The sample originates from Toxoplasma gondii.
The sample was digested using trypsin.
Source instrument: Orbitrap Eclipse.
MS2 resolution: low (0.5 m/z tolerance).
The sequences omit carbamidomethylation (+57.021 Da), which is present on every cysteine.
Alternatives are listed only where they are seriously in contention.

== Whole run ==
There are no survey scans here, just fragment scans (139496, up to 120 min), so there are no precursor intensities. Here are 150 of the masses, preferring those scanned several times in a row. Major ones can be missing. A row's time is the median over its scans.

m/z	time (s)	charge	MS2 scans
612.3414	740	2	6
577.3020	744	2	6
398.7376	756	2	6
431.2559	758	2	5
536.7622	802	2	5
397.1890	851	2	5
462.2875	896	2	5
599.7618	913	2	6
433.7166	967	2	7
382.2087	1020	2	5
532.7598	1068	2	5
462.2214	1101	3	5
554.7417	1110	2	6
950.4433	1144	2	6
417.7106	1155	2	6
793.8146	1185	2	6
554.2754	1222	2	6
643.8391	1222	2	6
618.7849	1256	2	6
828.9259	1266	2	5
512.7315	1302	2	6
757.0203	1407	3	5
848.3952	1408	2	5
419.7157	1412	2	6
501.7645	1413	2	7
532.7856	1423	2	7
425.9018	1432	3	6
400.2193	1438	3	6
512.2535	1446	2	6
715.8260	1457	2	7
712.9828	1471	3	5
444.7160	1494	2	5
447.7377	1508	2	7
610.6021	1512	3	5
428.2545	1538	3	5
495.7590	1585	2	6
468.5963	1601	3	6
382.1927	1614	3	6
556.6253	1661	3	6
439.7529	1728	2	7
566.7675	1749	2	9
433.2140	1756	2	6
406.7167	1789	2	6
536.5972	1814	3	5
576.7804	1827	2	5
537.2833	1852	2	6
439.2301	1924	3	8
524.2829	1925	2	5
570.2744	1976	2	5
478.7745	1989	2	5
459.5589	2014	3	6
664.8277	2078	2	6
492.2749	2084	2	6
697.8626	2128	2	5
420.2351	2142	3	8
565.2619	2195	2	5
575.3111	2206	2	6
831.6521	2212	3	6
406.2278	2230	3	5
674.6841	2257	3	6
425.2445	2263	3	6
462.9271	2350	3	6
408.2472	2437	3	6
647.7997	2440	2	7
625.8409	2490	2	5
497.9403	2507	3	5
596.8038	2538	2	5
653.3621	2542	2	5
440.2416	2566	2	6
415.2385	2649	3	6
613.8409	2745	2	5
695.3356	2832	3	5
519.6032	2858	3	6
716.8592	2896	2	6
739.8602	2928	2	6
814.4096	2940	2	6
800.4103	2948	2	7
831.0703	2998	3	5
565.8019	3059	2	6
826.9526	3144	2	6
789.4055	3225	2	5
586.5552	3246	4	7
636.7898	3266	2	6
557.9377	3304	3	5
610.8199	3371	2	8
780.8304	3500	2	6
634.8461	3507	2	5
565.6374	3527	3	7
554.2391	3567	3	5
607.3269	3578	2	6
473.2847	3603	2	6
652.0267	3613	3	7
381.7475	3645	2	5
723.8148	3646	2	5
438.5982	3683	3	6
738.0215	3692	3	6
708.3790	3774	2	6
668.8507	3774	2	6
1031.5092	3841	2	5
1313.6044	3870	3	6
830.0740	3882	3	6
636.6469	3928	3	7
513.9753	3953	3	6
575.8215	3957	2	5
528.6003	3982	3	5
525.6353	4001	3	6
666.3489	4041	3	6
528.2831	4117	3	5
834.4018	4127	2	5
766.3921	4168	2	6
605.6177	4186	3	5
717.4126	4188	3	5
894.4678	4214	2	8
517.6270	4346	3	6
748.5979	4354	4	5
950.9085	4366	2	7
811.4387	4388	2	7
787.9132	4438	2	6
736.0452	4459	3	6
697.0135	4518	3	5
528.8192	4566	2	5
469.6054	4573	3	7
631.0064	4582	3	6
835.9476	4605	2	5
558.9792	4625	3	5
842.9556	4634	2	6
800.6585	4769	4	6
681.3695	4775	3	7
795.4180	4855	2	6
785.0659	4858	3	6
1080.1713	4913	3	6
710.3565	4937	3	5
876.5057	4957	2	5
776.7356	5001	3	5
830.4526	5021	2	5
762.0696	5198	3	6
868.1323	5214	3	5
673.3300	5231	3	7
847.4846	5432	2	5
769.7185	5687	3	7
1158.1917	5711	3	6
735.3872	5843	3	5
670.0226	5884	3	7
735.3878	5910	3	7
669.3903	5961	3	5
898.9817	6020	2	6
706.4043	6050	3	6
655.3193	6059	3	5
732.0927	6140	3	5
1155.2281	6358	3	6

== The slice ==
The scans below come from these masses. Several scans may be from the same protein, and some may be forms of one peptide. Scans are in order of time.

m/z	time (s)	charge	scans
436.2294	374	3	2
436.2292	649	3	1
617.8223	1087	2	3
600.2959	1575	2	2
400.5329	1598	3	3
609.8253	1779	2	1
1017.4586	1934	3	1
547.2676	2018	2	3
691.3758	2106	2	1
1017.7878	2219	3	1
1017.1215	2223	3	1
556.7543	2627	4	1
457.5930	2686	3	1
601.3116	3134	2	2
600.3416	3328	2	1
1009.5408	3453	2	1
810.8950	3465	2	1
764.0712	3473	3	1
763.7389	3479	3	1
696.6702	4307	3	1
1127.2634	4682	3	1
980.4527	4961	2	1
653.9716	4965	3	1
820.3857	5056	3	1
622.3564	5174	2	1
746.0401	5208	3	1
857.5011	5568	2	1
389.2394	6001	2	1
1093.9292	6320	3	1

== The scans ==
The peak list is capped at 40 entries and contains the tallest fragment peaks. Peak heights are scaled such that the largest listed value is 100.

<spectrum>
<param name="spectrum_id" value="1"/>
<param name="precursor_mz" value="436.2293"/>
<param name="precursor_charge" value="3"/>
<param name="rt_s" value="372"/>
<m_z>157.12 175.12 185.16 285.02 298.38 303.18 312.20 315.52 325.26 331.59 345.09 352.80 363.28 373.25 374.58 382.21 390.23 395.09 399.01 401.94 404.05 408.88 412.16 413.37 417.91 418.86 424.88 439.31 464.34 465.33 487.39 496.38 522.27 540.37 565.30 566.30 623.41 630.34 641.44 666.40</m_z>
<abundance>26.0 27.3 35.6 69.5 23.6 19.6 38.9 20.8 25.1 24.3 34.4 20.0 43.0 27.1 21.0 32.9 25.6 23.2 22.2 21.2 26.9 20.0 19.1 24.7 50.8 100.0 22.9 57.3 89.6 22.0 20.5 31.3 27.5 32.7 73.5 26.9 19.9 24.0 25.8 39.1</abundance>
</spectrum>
Fragment annotation:
ion	m/z
y1+ +R	175.12
y3+ +TS	363.28
y4+ +T	464.34
y5+ +T	565.30
y6+ +T	666.40
b3+ +RQP	382.21
b4+ +G	439.31
b5+ +T	540.37
b6+ +T	641.44
y1-H2O+	157.12
b6-H2O+	623.41
b8-H2O++	413.37
y4+ M+1	465.33
y5+ M+1	566.30
Interpretation: RQPGTTTTTTSR, firm
Protein: p35 surface antigen (Q9GSE9)

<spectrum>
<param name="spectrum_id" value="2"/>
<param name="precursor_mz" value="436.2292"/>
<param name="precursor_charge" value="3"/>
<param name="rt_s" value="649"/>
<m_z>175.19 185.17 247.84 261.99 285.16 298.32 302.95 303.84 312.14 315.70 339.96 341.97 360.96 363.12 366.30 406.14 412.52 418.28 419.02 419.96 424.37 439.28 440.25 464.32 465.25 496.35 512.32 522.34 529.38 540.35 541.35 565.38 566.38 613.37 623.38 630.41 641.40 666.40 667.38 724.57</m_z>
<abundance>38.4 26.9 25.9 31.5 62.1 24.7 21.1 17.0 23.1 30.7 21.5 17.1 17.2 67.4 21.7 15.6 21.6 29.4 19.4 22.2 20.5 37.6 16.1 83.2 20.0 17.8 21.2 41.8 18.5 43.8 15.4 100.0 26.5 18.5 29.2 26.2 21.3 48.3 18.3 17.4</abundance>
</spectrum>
The same precursor as scan 1, but 5 min later. The peaks in common include scan 1's b4+, b5+, b6+, y1+, y3+, y4+, y5+ and y6+.
Fragment annotation:
ion	m/z
y1+ +R	175.19
y3+ +TS	363.12
y4+ +T	464.32
y5+ +T	565.38
y6+ +T	666.40
b2+ +RQ	285.16
b4+ +PG	439.28
b5+ +T	540.35
b6+ +T	641.40
b5-H2O+	522.34
b6-H2O+	623.38
y4+ M+1	465.25
b5+ M+1	541.35
y5+ M+1	566.38
y6+ M+1	667.38
Interpretation: RQPGTTTTTTSR, firm
Protein: p35 surface antigen (Q9GSE9)

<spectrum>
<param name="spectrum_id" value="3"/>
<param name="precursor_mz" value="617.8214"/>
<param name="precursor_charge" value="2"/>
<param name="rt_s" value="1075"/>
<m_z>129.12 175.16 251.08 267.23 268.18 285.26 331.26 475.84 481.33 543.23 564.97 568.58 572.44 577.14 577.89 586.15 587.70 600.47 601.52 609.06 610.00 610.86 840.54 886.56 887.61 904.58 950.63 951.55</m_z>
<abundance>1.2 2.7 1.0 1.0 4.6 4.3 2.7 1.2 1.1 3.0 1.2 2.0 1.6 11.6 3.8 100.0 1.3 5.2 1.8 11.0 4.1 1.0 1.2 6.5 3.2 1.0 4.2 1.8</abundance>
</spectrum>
Fragment annotation:
ion	m/z
y1+ +R	175.16
y3+ +GV	331.26
y8+	950.63
b2+ +QR	285.26
b4+ +PV	481.33
b2-H2O+	267.23
b2-NH3+	268.18
b7-H2O+	886.56
a5+	600.47
precursor-H2O++	609.06
y8+ M+1	951.55
Interpretation: QRPVFM[+15.9949]EGVR, good
Protein: p35 surface antigen (Q9GSE9)

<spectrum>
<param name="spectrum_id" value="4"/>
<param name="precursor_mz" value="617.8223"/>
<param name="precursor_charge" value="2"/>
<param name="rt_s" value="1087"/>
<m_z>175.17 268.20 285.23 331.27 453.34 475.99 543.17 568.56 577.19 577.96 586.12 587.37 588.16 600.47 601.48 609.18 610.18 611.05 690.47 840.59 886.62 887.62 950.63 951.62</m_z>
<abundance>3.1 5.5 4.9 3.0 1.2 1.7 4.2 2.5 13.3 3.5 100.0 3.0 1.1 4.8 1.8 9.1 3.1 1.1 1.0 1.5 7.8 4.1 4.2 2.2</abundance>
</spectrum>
Same precursor as scan 3 and at about the same time. The peaks in common include scan 3's b2+, y1+, y3+ and y8+.
Fragment annotation:
ion	m/z
y1+ +R	175.17
y3+ +GV	331.27
y8+	950.63
b2+ +QR	285.23
b2-NH3+	268.20
b7-H2O+	886.62
a5+	600.47
precursor-H2O++	609.18
b7-H2O+ M+1	887.62
y8+ M+1	951.62
Interpretation: QRPVFM[+15.9949]EGVR, good
Protein: p35 surface antigen (Q9GSE9)

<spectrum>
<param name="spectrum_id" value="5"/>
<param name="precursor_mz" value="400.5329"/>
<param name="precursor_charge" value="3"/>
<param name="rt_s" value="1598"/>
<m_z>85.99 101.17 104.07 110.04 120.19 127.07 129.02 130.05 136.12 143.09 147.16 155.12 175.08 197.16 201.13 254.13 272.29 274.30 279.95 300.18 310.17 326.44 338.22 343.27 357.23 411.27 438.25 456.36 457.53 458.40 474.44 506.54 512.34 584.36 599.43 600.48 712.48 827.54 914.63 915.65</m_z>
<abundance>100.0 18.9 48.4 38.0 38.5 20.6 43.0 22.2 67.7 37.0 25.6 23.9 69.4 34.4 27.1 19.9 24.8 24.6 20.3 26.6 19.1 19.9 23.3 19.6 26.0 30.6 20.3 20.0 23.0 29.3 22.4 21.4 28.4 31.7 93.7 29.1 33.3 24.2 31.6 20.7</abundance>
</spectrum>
Fragment annotation:
ion	m/z
y1+ +R	175.08
y2+ +V	274.30
y3+ +H	411.27
y4+ +T	512.34
y5+ +S	599.43
y5++	300.18
y6+ +I	712.48
y7+ +D	827.54
y8+ +S	914.63
y9++ +P	506.54
y9+++	338.22
L/I immonium	85.99
M immonium	104.07
H immonium	110.04
y5+ M+1	600.48
y8+ M+1	915.65
Interpretation: MGPSDISTHVR, firm
Protein: p35 surface antigen (Q9GSE9)

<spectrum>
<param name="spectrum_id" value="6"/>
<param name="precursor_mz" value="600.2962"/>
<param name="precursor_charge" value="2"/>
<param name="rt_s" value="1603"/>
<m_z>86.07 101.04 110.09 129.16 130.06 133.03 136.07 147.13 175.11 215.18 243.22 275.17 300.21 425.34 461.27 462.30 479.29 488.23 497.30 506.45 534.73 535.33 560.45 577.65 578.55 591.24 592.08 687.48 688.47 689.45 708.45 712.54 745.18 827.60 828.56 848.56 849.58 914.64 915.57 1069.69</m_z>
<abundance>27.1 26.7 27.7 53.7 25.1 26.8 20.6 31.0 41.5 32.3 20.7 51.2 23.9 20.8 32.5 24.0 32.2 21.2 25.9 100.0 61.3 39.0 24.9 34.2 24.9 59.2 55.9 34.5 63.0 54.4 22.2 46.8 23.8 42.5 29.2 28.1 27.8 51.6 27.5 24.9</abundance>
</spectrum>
The same neutral mass as scan 5, in a different charge state and at about the same time. Recurring here: that scan's y1+, y5++, y6+, y7+, y8+ and y9++.
Fragment annotation:
ion	m/z
y1+ +R	175.11
y5++	300.21
y6+ +I	712.54
y7+ +D	827.60
y8+ +S	914.64
y9++ +P	506.45
b5+	488.23
b7+ +IS	688.47
precursor-H2O++	591.24
H immonium	110.09
y7+ M+1	828.56
y8+ M+1	915.57
Interpretation: MGPSDISTHVR, firm
Protein: p35 surface antigen (Q9GSE9)

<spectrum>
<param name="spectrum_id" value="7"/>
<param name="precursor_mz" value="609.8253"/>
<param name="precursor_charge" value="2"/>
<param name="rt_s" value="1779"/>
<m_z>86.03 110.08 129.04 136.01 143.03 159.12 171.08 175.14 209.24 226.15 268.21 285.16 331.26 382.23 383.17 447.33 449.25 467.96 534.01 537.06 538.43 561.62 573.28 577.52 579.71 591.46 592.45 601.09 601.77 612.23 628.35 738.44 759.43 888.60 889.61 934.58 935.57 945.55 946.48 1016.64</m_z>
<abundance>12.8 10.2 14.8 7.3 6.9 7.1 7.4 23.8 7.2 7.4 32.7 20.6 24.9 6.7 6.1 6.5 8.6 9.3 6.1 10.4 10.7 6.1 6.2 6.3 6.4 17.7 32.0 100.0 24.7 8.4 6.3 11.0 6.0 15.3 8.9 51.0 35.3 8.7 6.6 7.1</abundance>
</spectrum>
Against scan 3, this peptide measures about 15.99 Da lighter. The peaks in common include that scan's b2+, y1+ and y3+. Shifted by that mass: that scan's y8+ to 934.58.
Fragment annotation:
ion	m/z
y1+ +R	175.14
y3+ +GV	331.26
y5+ +ME	591.46
y6+ +F	738.44
y8+ +PV	934.58
y8++	467.96
b2+ +QR	285.16
b3+ +P	382.23
b5+ +VF	628.35
b6+ +M	759.43
b7+ +E	888.60
b8+ +G	945.55
y5-H2O+	573.28
y9-H2O++	537.06
b2-NH3+	268.21
a9+	1016.64
precursor-H2O++	601.09
b7+ M+1	889.61
y8+ M+1	935.57
b8+ M+1	946.48
Interpretation: QRPVFMEGVR, firm
Protein: p35 surface antigen (Q9GSE9)

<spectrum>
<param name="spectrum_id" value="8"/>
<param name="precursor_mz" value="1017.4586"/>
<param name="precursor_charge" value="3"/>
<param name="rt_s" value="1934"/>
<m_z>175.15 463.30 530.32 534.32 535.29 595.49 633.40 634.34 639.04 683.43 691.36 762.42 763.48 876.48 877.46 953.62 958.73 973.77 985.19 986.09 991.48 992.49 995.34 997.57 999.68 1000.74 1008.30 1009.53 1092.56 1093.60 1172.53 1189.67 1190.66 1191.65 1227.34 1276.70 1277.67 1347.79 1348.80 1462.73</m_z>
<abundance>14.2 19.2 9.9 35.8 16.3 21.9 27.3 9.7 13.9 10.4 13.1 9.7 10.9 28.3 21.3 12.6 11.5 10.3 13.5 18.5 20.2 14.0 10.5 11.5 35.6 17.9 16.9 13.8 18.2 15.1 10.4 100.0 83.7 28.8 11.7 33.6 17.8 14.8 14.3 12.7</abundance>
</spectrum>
Fragment annotation:
ion	m/z
y1+ +R	175.15
y4+ +SNS	463.30
y5+ +A	534.32
y6+ +V	633.40
y7+ +E	762.42
y8+ +N	876.48
y9+ +D	991.48
y10+ +T	1092.56
y11+ +P	1189.67
y11++	595.49
y12+ +S	1276.70
y12++	639.04
y13+ +A	1347.79
y14+ +D	1462.73
y11-NH3+	1172.53
b7-NH3+	683.43
b10-NH3+	997.57
y5+ M+1	535.29
y6+ M+1	634.34
y9+ M+1	992.49
y10+ M+1	1093.60
y11+ M+1	1190.66
y12+ M+1	1277.67
y13+ M+1	1348.80
Interpretation: TSN[+0.9840]GPQNGKETLEETDASPTDNEVASNSR selected as M+1, speculative / TSNGPQNGKETLEETDASPTDNEVASNSR selected as M+2, speculative / TSNGPQN[+0.9840]GKETLEETDASPTDNEVASNSR selected as M+1, speculative
Protein: Serine/threonine-protein phosphatase (TGME49_251850, S8GAA8)

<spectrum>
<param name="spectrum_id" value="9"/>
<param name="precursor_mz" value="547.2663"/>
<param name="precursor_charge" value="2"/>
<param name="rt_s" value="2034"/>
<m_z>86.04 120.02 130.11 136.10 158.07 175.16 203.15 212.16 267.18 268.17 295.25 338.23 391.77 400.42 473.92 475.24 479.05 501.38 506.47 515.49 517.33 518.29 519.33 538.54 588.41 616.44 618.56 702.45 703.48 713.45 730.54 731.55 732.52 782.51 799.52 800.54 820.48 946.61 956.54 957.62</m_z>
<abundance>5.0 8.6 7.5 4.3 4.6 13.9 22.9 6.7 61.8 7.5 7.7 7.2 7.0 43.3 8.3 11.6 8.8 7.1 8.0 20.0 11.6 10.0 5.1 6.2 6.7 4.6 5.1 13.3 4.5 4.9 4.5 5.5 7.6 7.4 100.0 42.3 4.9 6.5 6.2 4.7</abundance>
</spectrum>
Fragment annotation:
ion	m/z
y1+ +R	175.16
y2+ +Y	338.23
y3+ +H	475.24
y4+ +L	588.41
y5+ +N	702.45
y6+ +P	799.52
y6++	400.42
y7+ +F	946.61
y7++	473.92
b2+ +M[+15.9949]F	295.25
y1-NH3+	158.07
y6-NH3+	782.51
a2+	267.18
precursor-H2O++	538.54
L/I immonium	86.04
Y immonium	136.10
y5+ M+1	703.48
y6+ M+1	800.54
Interpretation: M[+15.9949]FPNLHYR, firm
Protein: p35 surface antigen (Q9GSE9)

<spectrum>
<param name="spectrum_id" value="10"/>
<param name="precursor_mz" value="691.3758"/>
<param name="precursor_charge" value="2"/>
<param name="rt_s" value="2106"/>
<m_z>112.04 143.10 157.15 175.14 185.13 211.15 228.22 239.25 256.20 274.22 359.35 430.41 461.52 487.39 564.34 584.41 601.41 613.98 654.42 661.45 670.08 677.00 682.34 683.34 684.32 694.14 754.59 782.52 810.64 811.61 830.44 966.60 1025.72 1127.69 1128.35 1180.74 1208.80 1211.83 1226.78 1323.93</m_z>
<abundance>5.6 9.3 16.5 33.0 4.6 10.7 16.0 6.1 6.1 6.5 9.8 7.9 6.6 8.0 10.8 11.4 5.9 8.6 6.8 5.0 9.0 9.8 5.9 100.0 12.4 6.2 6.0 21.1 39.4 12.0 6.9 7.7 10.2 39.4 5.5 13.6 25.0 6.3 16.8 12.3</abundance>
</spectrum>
Fragment annotation:
ion	m/z
y1+ +R	175.14
y3+ +PS	359.35
y4+ +Q	487.39
y7+ +PLL	810.64
y9+ +SQ	1025.72
y11+ +GE	1211.83
b3+ +AVG	228.22
b8+	782.52
y1-H2O+	157.15
a2+	143.10
a8+	754.59
precursor-H2O++	682.34
precursor-NH3++	683.34
y7+ M+1	811.61
Interpretation: AVGESQPLLQPSR, firm
Protein: Transmembrane protein (TGME49_229500, A0A125YK41)

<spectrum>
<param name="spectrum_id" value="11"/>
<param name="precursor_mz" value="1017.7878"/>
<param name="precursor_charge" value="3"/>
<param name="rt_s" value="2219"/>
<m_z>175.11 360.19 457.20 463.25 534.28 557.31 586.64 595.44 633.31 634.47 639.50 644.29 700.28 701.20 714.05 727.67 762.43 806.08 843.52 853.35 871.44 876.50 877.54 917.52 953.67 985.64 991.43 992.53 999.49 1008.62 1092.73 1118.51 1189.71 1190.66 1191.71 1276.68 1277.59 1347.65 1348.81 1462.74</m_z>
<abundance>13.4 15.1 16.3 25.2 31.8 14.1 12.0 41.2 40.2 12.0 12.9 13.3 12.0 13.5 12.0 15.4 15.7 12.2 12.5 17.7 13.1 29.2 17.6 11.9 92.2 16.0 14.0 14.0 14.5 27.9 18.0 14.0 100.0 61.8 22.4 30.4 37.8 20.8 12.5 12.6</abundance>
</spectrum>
Fragment annotation:
ion	m/z
y1+ +R	175.11
y4+ +SNS	463.25
y5+ +A	534.28
y6+ +V	633.31
y7+ +E	762.43
y8+ +N	876.50
y9+ +D	991.43
y11+ +PT	1189.71
y11++	595.44
y12+ +S	1276.68
y13+ +A	1347.65
y14+ +D	1462.74
b4+	360.19
b5+ +P	457.20
b7+ +QN[+0.9840]	700.28
a6+	557.31
y6+ M+1	634.47
y8+ M+1	877.54
y11+ M+1	1190.66
y13+ M+1	1348.81
Interpretation: TSNGPQN[+0.9840]GKETLEETDASPTDNEVASNSR selected as M+2, fair
Protein: Serine/threonine-protein phosphatase (TGME49_251850, S8GAA8), if the peptide is right

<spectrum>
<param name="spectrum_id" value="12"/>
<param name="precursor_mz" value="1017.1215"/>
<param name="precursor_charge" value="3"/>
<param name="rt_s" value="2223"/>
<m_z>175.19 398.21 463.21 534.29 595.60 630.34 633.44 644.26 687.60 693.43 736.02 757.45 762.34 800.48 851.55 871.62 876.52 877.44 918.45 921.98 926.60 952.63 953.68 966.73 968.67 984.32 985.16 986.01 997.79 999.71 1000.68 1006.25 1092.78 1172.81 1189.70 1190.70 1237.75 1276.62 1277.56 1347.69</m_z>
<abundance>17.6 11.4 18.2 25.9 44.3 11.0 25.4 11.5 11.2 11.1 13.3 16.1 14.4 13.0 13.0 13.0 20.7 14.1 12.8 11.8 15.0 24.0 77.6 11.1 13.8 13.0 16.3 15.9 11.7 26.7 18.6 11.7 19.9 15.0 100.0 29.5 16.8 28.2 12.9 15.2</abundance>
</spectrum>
Fragment annotation:
ion	m/z
y1+ +R	175.19
y4+ +SNS	463.21
y5+ +A	534.29
y6+ +V	633.44
y7+ +E	762.34
y8+ +N	876.52
y11+ +PTD	1189.70
y11++	595.60
y12+ +S	1276.62
y13+ +A	1347.69
b8+	757.45
b18-H2O++	921.98
y8+ M+1	877.44
y11+ M+1	1190.70
y12+ M+1	1277.56
Interpretation: TSN[+0.9840]GPQNGKETLEETDASPTDNEVASNSR, tentative / TSNGPQN[+0.9840]GKETLEETDASPTDNEVASNSR, speculative
Protein: Serine/threonine-protein phosphatase (TGME49_251850, S8GAA8)

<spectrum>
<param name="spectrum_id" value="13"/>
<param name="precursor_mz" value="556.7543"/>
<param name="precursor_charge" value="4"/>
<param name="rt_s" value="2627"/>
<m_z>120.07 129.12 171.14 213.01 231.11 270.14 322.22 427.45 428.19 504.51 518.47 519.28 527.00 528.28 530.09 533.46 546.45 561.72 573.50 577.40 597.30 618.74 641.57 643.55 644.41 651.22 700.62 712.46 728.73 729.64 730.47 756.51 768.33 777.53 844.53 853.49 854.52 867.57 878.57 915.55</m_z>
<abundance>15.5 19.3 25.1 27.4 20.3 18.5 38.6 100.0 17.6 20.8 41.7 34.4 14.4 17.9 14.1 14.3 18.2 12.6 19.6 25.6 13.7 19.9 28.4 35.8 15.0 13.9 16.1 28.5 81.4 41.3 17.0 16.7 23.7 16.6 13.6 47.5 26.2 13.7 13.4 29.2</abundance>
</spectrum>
Fragment annotation:
ion	m/z
y6+	768.33
y7+ +V	867.57
y9++ +GK	527.00
y10++ +T	577.40
y11++ +M[+15.9949]	651.22
b5+	597.30
b6+ +D	712.46
b13++	728.73
b14-H2O++	777.53
y2+ or b3+	322.22
F immonium	120.07
Interpretation: ALHQFDPDM[+15.9949]TGKVDSEDFR, good
Protein: Serine/threonine-protein phosphatase (TGME49_251850, S8GAA8)

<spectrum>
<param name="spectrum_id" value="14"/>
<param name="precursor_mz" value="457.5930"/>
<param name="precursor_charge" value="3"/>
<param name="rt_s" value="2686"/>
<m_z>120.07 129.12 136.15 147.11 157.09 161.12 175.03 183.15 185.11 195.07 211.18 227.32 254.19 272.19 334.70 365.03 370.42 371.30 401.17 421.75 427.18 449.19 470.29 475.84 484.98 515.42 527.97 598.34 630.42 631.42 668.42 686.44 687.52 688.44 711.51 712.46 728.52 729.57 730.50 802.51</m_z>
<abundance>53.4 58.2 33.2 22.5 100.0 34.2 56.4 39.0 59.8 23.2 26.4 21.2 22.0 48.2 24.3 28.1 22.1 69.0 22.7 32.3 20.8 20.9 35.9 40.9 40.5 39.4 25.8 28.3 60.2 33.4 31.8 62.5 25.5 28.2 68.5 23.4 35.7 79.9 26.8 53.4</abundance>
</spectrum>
Fragment annotation:
ion	m/z
y1+ +R	175.03
y6+	630.42
y7+ +V	729.57
y7++	365.03
b4+	470.29
y1-H2O+	157.09
b9-H2O++	449.19
b3+ or b7++	371.30
y7+ M+1	730.50
Interpretation: EQLVATVSSPALR, fair
Protein: GTP cyclohydrolase 1 (TGME49_253780, S8FAG2), if the peptide is right

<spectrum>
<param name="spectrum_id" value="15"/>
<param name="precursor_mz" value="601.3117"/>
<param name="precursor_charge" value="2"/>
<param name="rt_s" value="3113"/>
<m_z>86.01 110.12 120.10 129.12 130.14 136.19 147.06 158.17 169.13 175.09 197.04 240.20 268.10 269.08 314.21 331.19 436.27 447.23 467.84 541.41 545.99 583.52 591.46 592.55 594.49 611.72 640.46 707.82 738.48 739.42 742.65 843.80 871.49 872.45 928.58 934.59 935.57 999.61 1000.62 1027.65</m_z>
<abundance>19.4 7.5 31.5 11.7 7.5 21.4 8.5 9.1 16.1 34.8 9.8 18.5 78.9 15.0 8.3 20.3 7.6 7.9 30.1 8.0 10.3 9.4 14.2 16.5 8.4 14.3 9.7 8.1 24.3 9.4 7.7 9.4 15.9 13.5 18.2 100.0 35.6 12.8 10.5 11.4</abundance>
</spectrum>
Against scan 7, the neutral mass is about 17.03 Da lighter. The peaks in common include that scan's y1+, y3+, y5+, y6+, y8+ and y8++. Shifted by that mass: scan 7's b2+ to 268.10, b6+ to 742.65, b7+ to 871.49, b8+ to 928.58.
Fragment annotation:
ion	m/z
y1+ +R	175.09
y3+ +GV	331.19
y5+ +ME	591.46
y6+ +F	738.48
y8+ +PV	934.59
y8++	467.84
y9++ +R	545.99
b2+ +[-17.0265]-QR	268.10
b6+	742.65
b7+ +E	871.49
b8+ +G	928.58
b9+ +V	1027.65
y1-NH3+	158.17
y3-NH3+	314.21
b4-NH3+	447.23
b5-NH3+	594.49
a2+	240.20
a9+	999.61
precursor-H2O++	592.55
F immonium	120.10
y6+ M+1	739.42
y8+ M+1	935.57
Interpretation: [-17.0265]-QRPVFMEGVR, firm
Protein: p35 surface antigen (Q9GSE9)

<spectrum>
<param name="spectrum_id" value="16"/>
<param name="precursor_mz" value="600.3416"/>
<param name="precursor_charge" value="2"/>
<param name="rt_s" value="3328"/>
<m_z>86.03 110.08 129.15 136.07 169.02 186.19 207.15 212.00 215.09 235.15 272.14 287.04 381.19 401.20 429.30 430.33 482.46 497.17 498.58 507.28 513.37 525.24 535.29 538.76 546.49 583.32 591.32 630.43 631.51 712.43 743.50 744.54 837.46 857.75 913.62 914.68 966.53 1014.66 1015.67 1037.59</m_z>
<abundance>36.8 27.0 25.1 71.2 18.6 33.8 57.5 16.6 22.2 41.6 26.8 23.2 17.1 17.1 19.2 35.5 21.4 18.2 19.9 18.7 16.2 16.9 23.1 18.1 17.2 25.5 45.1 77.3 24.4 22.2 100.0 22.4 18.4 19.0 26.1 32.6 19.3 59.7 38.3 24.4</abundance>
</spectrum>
Fragment annotation:
ion	m/z
y2+ +PR	272.14
y4+ +SA	430.33
y6+ +SL	630.43
y7+ +L	743.50
y9+ +GL	913.62
y10+ +T	1014.66
b2+ +GQ	186.19
b2-NH3+	169.02
a5+	429.30
precursor-H2O++	591.32
L/I immonium	86.03
y6+ M+1	631.51
y7+ M+1	744.54
y10+ M+1	1015.67
Interpretation: GQTGLLSLSAPR, firm
Protein: Uncharacterized protein (TGME49_227910, A0A125YW21)

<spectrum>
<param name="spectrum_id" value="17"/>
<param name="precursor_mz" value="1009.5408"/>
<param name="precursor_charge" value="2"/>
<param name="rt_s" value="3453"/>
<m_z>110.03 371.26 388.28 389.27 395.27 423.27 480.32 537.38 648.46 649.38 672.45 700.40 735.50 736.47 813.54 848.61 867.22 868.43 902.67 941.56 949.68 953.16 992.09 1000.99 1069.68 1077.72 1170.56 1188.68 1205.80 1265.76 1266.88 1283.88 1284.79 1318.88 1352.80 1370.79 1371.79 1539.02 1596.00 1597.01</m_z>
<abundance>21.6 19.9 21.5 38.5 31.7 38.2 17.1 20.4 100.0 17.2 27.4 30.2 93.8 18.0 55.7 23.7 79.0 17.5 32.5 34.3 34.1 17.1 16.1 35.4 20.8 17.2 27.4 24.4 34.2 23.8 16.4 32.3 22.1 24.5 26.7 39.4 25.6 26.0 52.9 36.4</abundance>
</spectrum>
Fragment annotation:
ion	m/z
y3+ +QLK	388.28
y5+ +PY	648.46
y6+ +S	735.50
y7+ +I	848.61
y8+ +T	949.68
y9+ +Q	1077.72
y10+ +Q	1205.80
y11+ +I	1318.88
y13+ +GY	1539.02
y14+ +G	1596.00
y15++ +H	867.22
y16++ +A	902.67
y17++ +T	953.16
b4+	423.27
b5+ +G	480.32
b6+ +G	537.38
b7+ +Y	700.40
b8+ +I	813.54
b9+ +Q	941.56
b10+ +Q	1069.68
b11+ +T	1170.56
b12+ +I	1283.88
b13+ +S	1370.79
y3-NH3+	371.26
y10-NH3+	1188.68
b12-H2O+	1265.76
b13-H2O+	1352.80
a7+	672.45
precursor-H2O++	1000.99
H immonium	110.03
y5+ M+1	649.38
y6+ M+1	736.47
b12-H2O+ M+1	1266.88
b12+ M+1	1284.79
b13+ M+1	1371.79
y14+ M+1	1597.01
Interpretation: LTAHGGYIQQTISPYQLK, firm
Protein: Uncharacterized protein (TGME49_227910, A0A125YW21)

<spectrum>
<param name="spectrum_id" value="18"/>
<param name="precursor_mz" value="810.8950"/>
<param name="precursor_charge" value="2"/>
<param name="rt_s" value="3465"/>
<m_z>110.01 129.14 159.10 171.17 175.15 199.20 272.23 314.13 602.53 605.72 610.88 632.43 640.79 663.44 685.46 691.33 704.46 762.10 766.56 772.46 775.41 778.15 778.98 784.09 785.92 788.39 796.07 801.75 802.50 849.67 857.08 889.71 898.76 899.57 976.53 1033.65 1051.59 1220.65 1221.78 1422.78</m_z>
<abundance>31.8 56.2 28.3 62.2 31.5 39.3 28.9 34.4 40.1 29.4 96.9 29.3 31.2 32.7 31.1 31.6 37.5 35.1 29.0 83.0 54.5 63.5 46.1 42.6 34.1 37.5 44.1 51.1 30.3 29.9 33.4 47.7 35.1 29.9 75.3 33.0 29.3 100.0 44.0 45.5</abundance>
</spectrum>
Fragment annotation:
ion	m/z
y1+ +R	175.15
y6+	704.46
y7+ +A	775.41
y9+ +SN	976.53
y11+ +PF	1220.65
y11++	610.88
y13+ +SD	1422.78
b2+ +VV	199.20
a2+	171.17
precursor-H2O++	801.75
y11+ M+1	1221.78
Interpretation: VVSDPFSNACGQLAR, firm
Protein: Leucine rich repeat-containing protein (TGME49_222660, S8GJQ0)

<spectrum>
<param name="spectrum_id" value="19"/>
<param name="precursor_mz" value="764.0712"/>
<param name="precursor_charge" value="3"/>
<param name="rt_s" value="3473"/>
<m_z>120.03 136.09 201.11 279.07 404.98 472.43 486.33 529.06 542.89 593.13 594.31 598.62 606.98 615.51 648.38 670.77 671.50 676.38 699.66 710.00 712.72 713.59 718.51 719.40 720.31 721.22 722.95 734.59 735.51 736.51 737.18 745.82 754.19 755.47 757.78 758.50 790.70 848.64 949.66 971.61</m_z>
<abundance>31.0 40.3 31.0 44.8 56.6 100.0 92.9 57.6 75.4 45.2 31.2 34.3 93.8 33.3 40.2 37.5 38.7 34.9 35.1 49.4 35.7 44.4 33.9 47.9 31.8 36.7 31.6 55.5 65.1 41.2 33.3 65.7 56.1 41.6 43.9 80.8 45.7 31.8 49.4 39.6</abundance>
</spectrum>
Fragment annotation:
ion	m/z
y5+	648.38
y6+ +S	735.51
y7+ +I	848.64
y8+ +T	949.66
b4+	486.33
b9+	971.61
b10++ +I	542.89
b11++ +Q	606.98
b8++ or b11+++	404.98
precursor-H2O+++	757.78
Y immonium	136.09
Interpretation: DRLTAHGGYIQQTISPYQLK selected as M+1, firm
Protein: Uncharacterized protein (TGME49_227910, A0A125YW21)

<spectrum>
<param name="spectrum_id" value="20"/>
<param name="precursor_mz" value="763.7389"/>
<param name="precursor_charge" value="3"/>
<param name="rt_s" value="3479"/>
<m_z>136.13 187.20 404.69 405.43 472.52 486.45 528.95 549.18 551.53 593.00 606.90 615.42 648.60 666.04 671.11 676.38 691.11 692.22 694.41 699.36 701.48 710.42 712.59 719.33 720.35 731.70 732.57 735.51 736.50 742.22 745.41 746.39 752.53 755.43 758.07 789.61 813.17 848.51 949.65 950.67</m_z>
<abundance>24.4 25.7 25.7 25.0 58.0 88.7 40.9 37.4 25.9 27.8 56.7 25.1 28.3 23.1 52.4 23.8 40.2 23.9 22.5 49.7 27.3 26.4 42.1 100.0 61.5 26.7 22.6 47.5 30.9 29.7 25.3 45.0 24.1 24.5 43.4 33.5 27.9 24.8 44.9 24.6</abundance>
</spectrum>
Compared with scan 17, the neutral mass is about 271.13 Da heavier. The peaks in common include scan 17's y5+, y6+, y7+ and y8+. Shifted by that mass: scan 17's b4+ to 694.41 (b6+ here).
Fragment annotation:
ion	m/z
y4+	551.53
y5+ +P	648.60
y6+ +S	735.51
y7+ +I	848.51
y8+ +T	949.65
b4+	486.45
b6+ +AH	694.41
b11++	606.90
b12++ +Q	671.11
b13-H2O++	712.59
precursor-H2O+++	758.07
Y immonium	136.13
y8+ M+1	950.67
Interpretation: DRLTAHGGYIQQTISPYQLK, firm
Protein: Uncharacterized protein (TGME49_227910, A0A125YW21)

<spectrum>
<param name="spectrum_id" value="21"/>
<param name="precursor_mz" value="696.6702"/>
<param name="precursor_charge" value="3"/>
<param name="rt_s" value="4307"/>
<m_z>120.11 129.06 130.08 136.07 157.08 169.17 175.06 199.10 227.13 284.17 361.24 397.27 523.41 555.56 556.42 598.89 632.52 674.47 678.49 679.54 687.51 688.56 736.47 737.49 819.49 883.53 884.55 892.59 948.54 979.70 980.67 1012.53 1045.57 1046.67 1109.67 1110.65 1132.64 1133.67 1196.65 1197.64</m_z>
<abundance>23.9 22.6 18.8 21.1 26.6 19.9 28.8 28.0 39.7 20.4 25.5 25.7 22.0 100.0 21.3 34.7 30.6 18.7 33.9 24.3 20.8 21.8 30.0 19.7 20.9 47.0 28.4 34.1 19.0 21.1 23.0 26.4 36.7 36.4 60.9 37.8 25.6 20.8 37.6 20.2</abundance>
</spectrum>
Fragment annotation:
ion	m/z
y2+ +WR	361.24
y5+ +EM[+15.9949]V	736.47
y6+ +F	883.53
y7+ +E	1012.53
y8+ +P	1109.67
y8++	555.56
y9+ +S	1196.65
y9++	598.89
y16++	980.67
b7++	397.27
b8+ +V	892.59
b9+ +S	979.70
b6-H2O+	678.49
b16-H2O++	948.54
F immonium	120.11
Y immonium	136.07
y6+ M+1	884.55
y8+ M+1	1110.65
y9+ M+1	1197.64
Interpretation: KM[+15.9949]LGSYPVSPEFEM[+15.9949]VWR, firm
Protein: Uncharacterized protein (TGME49_227910, A0A125YW21)

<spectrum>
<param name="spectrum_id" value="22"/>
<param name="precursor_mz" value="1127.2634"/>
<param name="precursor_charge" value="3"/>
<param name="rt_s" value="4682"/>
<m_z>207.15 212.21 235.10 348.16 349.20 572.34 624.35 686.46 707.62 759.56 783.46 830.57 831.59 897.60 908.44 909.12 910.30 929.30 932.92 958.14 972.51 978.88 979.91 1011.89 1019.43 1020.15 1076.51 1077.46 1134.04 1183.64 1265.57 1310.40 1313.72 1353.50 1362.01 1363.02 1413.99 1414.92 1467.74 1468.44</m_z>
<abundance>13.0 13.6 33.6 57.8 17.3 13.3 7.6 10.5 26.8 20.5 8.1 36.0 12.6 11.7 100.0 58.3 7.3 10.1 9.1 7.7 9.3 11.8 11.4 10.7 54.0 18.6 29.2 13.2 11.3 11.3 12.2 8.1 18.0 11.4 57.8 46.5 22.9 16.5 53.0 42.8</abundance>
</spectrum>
Fragment annotation:
ion	m/z
y8+	830.57
y14+	1413.99
y14++	707.62
y17+++ +STL	572.34
y20++ +PPQ	1019.43
y21++ +N	1076.51
y22++ +D	1134.04
y26++	1362.01
y26+++	908.44
y28++ +PN	1467.74
y28+++	978.88
y29+++ +V	1011.89
b2+ +AY	235.10
b3+ +L	348.16
a2+	207.15
y8+ M+1	831.59
y14+ M+1	1414.92
Interpretation: AYLVPNPPYVDNPPQSTLPAGETKPGPPPLPR, good
Protein: Transmembrane protein (TGME49_229500, A0A125YK41)

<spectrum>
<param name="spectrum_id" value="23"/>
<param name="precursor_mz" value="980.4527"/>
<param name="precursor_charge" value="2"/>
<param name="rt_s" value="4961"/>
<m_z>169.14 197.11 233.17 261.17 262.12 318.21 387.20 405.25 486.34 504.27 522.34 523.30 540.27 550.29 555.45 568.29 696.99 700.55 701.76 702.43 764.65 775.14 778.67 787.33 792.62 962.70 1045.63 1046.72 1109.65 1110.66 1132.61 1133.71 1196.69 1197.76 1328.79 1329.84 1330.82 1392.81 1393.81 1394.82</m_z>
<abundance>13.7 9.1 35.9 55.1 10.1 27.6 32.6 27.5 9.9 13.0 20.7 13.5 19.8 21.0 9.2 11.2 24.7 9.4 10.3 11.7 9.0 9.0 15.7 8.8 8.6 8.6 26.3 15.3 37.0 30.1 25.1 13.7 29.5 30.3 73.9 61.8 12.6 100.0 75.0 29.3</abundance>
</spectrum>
Relative to scan 21, this peptide measures about 128.10 Da lighter. Shared peaks include scan 21's y8+, y8++ and y9+. Shifted by that mass: scan 21's b8+ to 764.65 (b7+ here).
Fragment annotation:
ion	m/z
y8+	1109.65
y8++	555.45
y9+ +S	1196.69
y11+ +PV	1392.81
y11++	696.99
y12++ +Y	778.67
b2+ +M[+15.9949]L	261.17
b3+ +G	318.21
b4+ +S	405.25
b5+ +Y	568.29
b7+ +PV	764.65
b4-H2O+	387.20
b5-H2O+	550.29
a2+	233.17
a5+	540.27
y8+ M+1	1110.66
y11+ M+1	1393.81
Interpretation: M[+15.9949]LGSYPVSPEFEM[+15.9949]VWR, good
Protein: Uncharacterized protein (TGME49_227910, A0A125YW21)

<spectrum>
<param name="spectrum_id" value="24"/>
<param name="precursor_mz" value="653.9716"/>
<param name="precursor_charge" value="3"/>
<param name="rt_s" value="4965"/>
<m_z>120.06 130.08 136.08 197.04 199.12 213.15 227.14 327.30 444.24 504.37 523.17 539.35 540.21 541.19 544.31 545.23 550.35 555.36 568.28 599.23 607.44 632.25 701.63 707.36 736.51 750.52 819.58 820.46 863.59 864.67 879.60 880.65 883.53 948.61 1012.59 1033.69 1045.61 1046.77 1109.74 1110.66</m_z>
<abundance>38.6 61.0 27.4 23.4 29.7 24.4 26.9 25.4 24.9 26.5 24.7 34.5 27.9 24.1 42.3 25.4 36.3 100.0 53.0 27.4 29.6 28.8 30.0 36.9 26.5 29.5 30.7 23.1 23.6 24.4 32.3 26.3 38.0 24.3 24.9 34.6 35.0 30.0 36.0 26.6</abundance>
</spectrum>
Same neutral mass as scan 23, in a different charge state and at about the same time. The peaks in common include that scan's b5+, y8+ and y8++.
Fragment annotation:
ion	m/z
y4+	607.44
y5+ +E	736.51
y6+ +F	883.53
y7+ +E	1012.59
y8+ +P	1109.74
y8++	555.36
y9++ +S	599.23
b5+	568.28
b9+	948.61
b10++ +E	539.35
b5-H2O+	550.35
Y immonium	136.08
y8+ M+1	1110.66
Interpretation: M[+15.9949]LGSYPVSPEFEM[+15.9949]VWR, good
Protein: Uncharacterized protein (TGME49_227910, A0A125YW21)

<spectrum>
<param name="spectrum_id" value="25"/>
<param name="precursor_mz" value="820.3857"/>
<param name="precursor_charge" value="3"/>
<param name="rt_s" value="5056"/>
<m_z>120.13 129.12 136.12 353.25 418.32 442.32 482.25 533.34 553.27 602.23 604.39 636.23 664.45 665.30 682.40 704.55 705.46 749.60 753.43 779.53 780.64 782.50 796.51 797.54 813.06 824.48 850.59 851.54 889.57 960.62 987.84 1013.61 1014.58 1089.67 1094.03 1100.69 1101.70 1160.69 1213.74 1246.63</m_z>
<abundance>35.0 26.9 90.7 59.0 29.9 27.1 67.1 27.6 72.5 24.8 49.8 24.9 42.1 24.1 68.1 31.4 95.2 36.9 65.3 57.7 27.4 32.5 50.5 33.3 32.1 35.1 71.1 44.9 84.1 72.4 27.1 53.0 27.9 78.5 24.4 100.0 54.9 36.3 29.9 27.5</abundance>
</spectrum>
Fragment annotation:
ion	m/z
y4+	418.32
y6+ +FV	664.45
y7+ +D	779.53
y8+ +A	850.59
y9+ +Y	1013.61
y10+ +S	1100.69
y11+ +L	1213.74
b11+	1246.63
y1-H2O+	129.12
b10-H2O++	533.34
b14-H2O++	796.51
b16-H2O++	889.57
F immonium	120.13
Y immonium	136.12
y6+ M+1	665.30
y7+ M+1	780.64
y8+ M+1	851.54
y9+ M+1	1014.58
y10+ M+1	1101.70
Interpretation: FKDYNEGGDGYLSYADFVTGIK, good
Protein: Serine/threonine-protein phosphatase (TGME49_251850, S8GAA8)

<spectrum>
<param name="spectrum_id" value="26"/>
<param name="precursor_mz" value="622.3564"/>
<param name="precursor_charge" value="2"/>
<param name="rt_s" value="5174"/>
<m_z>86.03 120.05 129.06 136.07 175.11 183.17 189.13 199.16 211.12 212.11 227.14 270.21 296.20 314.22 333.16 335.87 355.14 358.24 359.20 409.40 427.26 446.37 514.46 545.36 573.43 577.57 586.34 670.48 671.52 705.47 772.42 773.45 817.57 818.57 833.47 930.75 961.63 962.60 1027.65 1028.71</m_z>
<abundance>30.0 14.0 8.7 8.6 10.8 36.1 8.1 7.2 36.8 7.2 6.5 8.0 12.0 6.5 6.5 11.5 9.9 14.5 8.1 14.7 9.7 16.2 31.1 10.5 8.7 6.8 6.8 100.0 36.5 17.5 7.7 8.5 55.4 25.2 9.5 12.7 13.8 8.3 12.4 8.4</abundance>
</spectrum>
Fragment annotation:
ion	m/z
y1+ +R	175.11
y5+	573.43
y6+ +P	670.48
y6++	335.87
y7+ +F	817.57
y8+ +L	930.75
y9+ +P	1027.65
y9++	514.46
b3+ +DTP	314.22
b4+ +L	427.26
b7+ +FPT	772.42
y2-H2O+	270.21
b2-H2O+	199.16
b3-H2O+	296.20
a2+	189.13
y7++ or b4-H2O+	409.40
L/I immonium	86.03
F immonium	120.05
y6+ M+1	671.52
y7+ M+1	818.57
y9+ M+1	1028.71
Interpretation: DTPLFPTALIR, firm
Protein: Transmembrane protein (TGME49_262060, S8F4K5)

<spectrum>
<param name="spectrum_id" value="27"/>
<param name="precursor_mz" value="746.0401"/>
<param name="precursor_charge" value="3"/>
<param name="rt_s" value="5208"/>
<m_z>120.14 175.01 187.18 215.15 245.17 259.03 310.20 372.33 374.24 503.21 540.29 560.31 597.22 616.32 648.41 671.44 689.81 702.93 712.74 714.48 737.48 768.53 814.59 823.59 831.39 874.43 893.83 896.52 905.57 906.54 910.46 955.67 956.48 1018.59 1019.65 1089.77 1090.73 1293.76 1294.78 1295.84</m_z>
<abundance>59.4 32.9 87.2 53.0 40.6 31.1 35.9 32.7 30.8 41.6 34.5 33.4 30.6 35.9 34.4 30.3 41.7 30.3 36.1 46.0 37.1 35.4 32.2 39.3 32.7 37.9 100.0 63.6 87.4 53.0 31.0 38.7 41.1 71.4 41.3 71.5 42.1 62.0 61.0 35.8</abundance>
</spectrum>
Fragment annotation:
ion	m/z
y2+ +YK	310.20
y4+ +HL	560.31
y7+ +TDE	905.57
y8+ +L	1018.59
y9+ +A	1089.77
y11+ +GF	1293.76
y13++ +EL	768.53
b2+ +LT	215.15
a2+	187.18
F immonium	120.14
y7+ M+1	906.54
y8+ M+1	1019.65
y9+ M+1	1090.73
y11+ M+1	1294.78
Interpretation: LTIDEEELGFALTDEHLYK, firm
Protein: Serine/threonine-protein phosphatase (TGME49_251850, S8GAA8)

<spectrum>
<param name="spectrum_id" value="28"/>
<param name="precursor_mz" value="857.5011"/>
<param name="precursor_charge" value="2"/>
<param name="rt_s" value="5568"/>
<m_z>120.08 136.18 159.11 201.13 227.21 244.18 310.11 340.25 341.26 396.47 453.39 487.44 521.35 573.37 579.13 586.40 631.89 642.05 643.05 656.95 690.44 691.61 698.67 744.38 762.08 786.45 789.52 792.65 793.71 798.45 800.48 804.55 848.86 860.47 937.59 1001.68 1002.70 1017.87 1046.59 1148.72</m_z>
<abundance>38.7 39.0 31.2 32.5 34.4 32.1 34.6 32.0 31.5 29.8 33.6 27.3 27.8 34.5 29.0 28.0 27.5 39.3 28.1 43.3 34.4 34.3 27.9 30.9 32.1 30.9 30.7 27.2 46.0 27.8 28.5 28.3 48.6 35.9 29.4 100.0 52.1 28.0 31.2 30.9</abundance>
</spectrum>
Fragment annotation:
ion	m/z
y8++	396.47
y10+ +PL	1001.68
y11+ +M[+15.9949]	1148.72
y14++ +LLL	744.38
b2+ +LL	227.21
b3+ +L	340.25
b4+ +L	453.39
b7-H2O+ or y15-NH3++	792.65
precursor-H2O++	848.86
y10+ M+1	1002.70
Interpretation: LLLLLM[+15.9949]PLASAATQSR, good
Protein: Leucine rich repeat-containing protein (TGME49_222660, S8GJQ0)

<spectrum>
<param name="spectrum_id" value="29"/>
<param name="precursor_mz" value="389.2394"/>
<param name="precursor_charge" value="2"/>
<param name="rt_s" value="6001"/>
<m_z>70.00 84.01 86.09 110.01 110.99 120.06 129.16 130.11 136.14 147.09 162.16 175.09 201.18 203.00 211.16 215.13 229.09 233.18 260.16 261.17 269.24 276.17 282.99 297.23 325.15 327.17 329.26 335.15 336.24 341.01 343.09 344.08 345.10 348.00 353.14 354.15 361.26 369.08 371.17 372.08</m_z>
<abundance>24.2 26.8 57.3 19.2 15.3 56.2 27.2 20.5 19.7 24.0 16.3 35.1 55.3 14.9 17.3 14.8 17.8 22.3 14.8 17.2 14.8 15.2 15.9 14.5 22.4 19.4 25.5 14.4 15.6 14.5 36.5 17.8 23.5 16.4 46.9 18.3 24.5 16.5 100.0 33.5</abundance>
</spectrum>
Fragment annotation: nothing assigned
Interpretation: unknown

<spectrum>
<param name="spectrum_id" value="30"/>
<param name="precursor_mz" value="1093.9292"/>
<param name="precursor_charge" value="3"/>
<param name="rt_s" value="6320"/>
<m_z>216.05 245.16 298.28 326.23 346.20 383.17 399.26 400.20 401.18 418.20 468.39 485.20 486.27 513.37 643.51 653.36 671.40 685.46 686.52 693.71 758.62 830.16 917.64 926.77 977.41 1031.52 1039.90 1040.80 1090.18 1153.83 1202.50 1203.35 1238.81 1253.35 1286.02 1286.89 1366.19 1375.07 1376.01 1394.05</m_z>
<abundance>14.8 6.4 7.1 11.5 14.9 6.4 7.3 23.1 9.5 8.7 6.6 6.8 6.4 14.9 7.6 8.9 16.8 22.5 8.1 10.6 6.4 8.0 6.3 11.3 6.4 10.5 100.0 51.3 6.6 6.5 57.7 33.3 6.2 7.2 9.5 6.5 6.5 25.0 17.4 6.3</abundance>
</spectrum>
Fragment annotation:
ion	m/z
y7+	685.46
y9+ +LK	926.77
y12+ +PYV	1286.02
y12++	643.51
y20++	1039.90
y20+++	693.71
y22++ +EV	1153.83
y23++ +P	1202.50
y26++ +PFT	1375.07
b2+ +NT	216.05
b4+ +DS	418.20
b4-H2O+	400.20
y10++ or b5-H2O+	513.37
y7+ M+1	686.52
y12+ M+1	1286.89
Interpretation: NTDSLPFTPEVPPLSGLNNPYVLKPLSAVAK selected as M+1, good
Protein: Leucine rich repeat-containing protein (TGME49_222660, S8GJQ0)

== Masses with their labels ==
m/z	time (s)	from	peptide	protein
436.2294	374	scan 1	RQPGTTTTTTSR	p35 surface antigen (Q9GSE9)
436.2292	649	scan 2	RQPGTTTTTTSR	p35 surface antigen (Q9GSE9)
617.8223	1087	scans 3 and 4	QRPVFM[+15.9949]EGVR	p35 surface antigen (Q9GSE9)
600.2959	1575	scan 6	MGPSDISTHVR	p35 surface antigen (Q9GSE9)
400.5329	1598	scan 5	MGPSDISTHVR	p35 surface antigen (Q9GSE9)
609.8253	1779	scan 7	QRPVFMEGVR	p35 surface antigen (Q9GSE9)
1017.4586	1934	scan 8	TSN[+0.9840]GPQNGKETLEETDASPTDNEVASNSR selected as M+1 (uncertain)	Serine/threonine-protein phosphatase (S8GAA8)
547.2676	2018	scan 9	M[+15.9949]FPNLHYR	p35 surface antigen (Q9GSE9)
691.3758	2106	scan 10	AVGESQPLLQPSR	Transmembrane protein (A0A125YK41)
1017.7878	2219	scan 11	TSNGPQN[+0.9840]GKETLEETDASPTDNEVASNSR selected as M+2 (uncertain)	Serine/threonine-protein phosphatase (S8GAA8), if the peptide is right
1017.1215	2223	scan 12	TSN[+0.9840]GPQNGKETLEETDASPTDNEVASNSR (site uncertain)	Serine/threonine-protein phosphatase (S8GAA8)
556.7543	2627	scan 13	ALHQFDPDM[+15.9949]TGKVDSEDFR	Serine/threonine-protein phosphatase (S8GAA8)
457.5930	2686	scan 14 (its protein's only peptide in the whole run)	EQLVATVSSPALR (uncertain)	GTP cyclohydrolase 1 (S8FAG2), if the peptide is right (rests on one peptide)
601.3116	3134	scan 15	[-17.0265]-QRPVFMEGVR	p35 surface antigen (Q9GSE9)
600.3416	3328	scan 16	GQTGLLSLSAPR	Uncharacterized protein (A0A125YW21)
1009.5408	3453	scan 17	LTAHGGYIQQTISPYQLK	Uncharacterized protein (A0A125YW21)
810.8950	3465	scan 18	VVSDPFSNACGQLAR	Leucine rich repeat-containing protein (S8GJQ0)
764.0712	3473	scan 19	DRLTAHGGYIQQTISPYQLK selected as M+1	Uncharacterized protein (A0A125YW21)
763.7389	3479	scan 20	DRLTAHGGYIQQTISPYQLK	Uncharacterized protein (A0A125YW21)
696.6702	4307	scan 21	KM[+15.9949]LGSYPVSPEFEM[+15.9949]VWR	Uncharacterized protein (A0A125YW21)
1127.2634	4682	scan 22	AYLVPNPPYVDNPPQSTLPAGETKPGPPPLPR	Transmembrane protein (A0A125YK41)
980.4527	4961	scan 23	M[+15.9949]LGSYPVSPEFEM[+15.9949]VWR	Uncharacterized protein (A0A125YW21)
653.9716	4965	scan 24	M[+15.9949]LGSYPVSPEFEM[+15.9949]VWR	Uncharacterized protein (A0A125YW21)
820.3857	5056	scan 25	FKDYNEGGDGYLSYADFVTGIK	Serine/threonine-protein phosphatase (S8GAA8)
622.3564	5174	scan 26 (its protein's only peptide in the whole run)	DTPLFPTALIR	Transmembrane protein (S8F4K5) (rests on one peptide)
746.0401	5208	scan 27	LTIDEEELGFALTDEHLYK	Serine/threonine-protein phosphatase (S8GAA8)
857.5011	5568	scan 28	LLLLLM[+15.9949]PLASAATQSR	Leucine rich repeat-containing protein (S8GJQ0)
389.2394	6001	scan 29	unlabelled	-
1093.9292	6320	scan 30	NTDSLPFTPEVPPLSGLNNPYVLKPLSAVAK selected as M+1	Leucine rich repeat-containing protein (S8GJQ0)

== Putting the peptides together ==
- Scans 1, 2, 3, 4, 5, 6, 7, 9 and 15: 4 peptides of p35 surface antigen (Q9GSE9). These scans cover residues 195-205, 210-221, 243-252 and 364-371 of its 378 residues.
- Scans 8, 12, 13, 25 and 27: 4 peptides of Serine/threonine-protein phosphatase (TGME49_251850, S8GAA8). These scans cover residues 815-836, 838-856, 911-929 and 994-1022 of its 1034 residues. Scan 11 may belong here too.
- Scans 10 and 22: 2 peptides of Transmembrane protein (TGME49_229500, A0A125YK41). These scans cover residues 129-160 and 241-253 of its 297 residues.
- Scans 16, 17, 19, 20, 21, 23 and 24: 5 peptides of Uncharacterized protein (TGME49_227910, A0A125YW21). These scans cover residues 14-25 and 34-70 of its 122 residues.
- Scans 18, 28 and 30: 3 peptides of Leucine rich repeat-containing protein (TGME49_222660, S8GJQ0). These scans cover residues 571-601, 695-709 and 901-916 of its 1705 residues.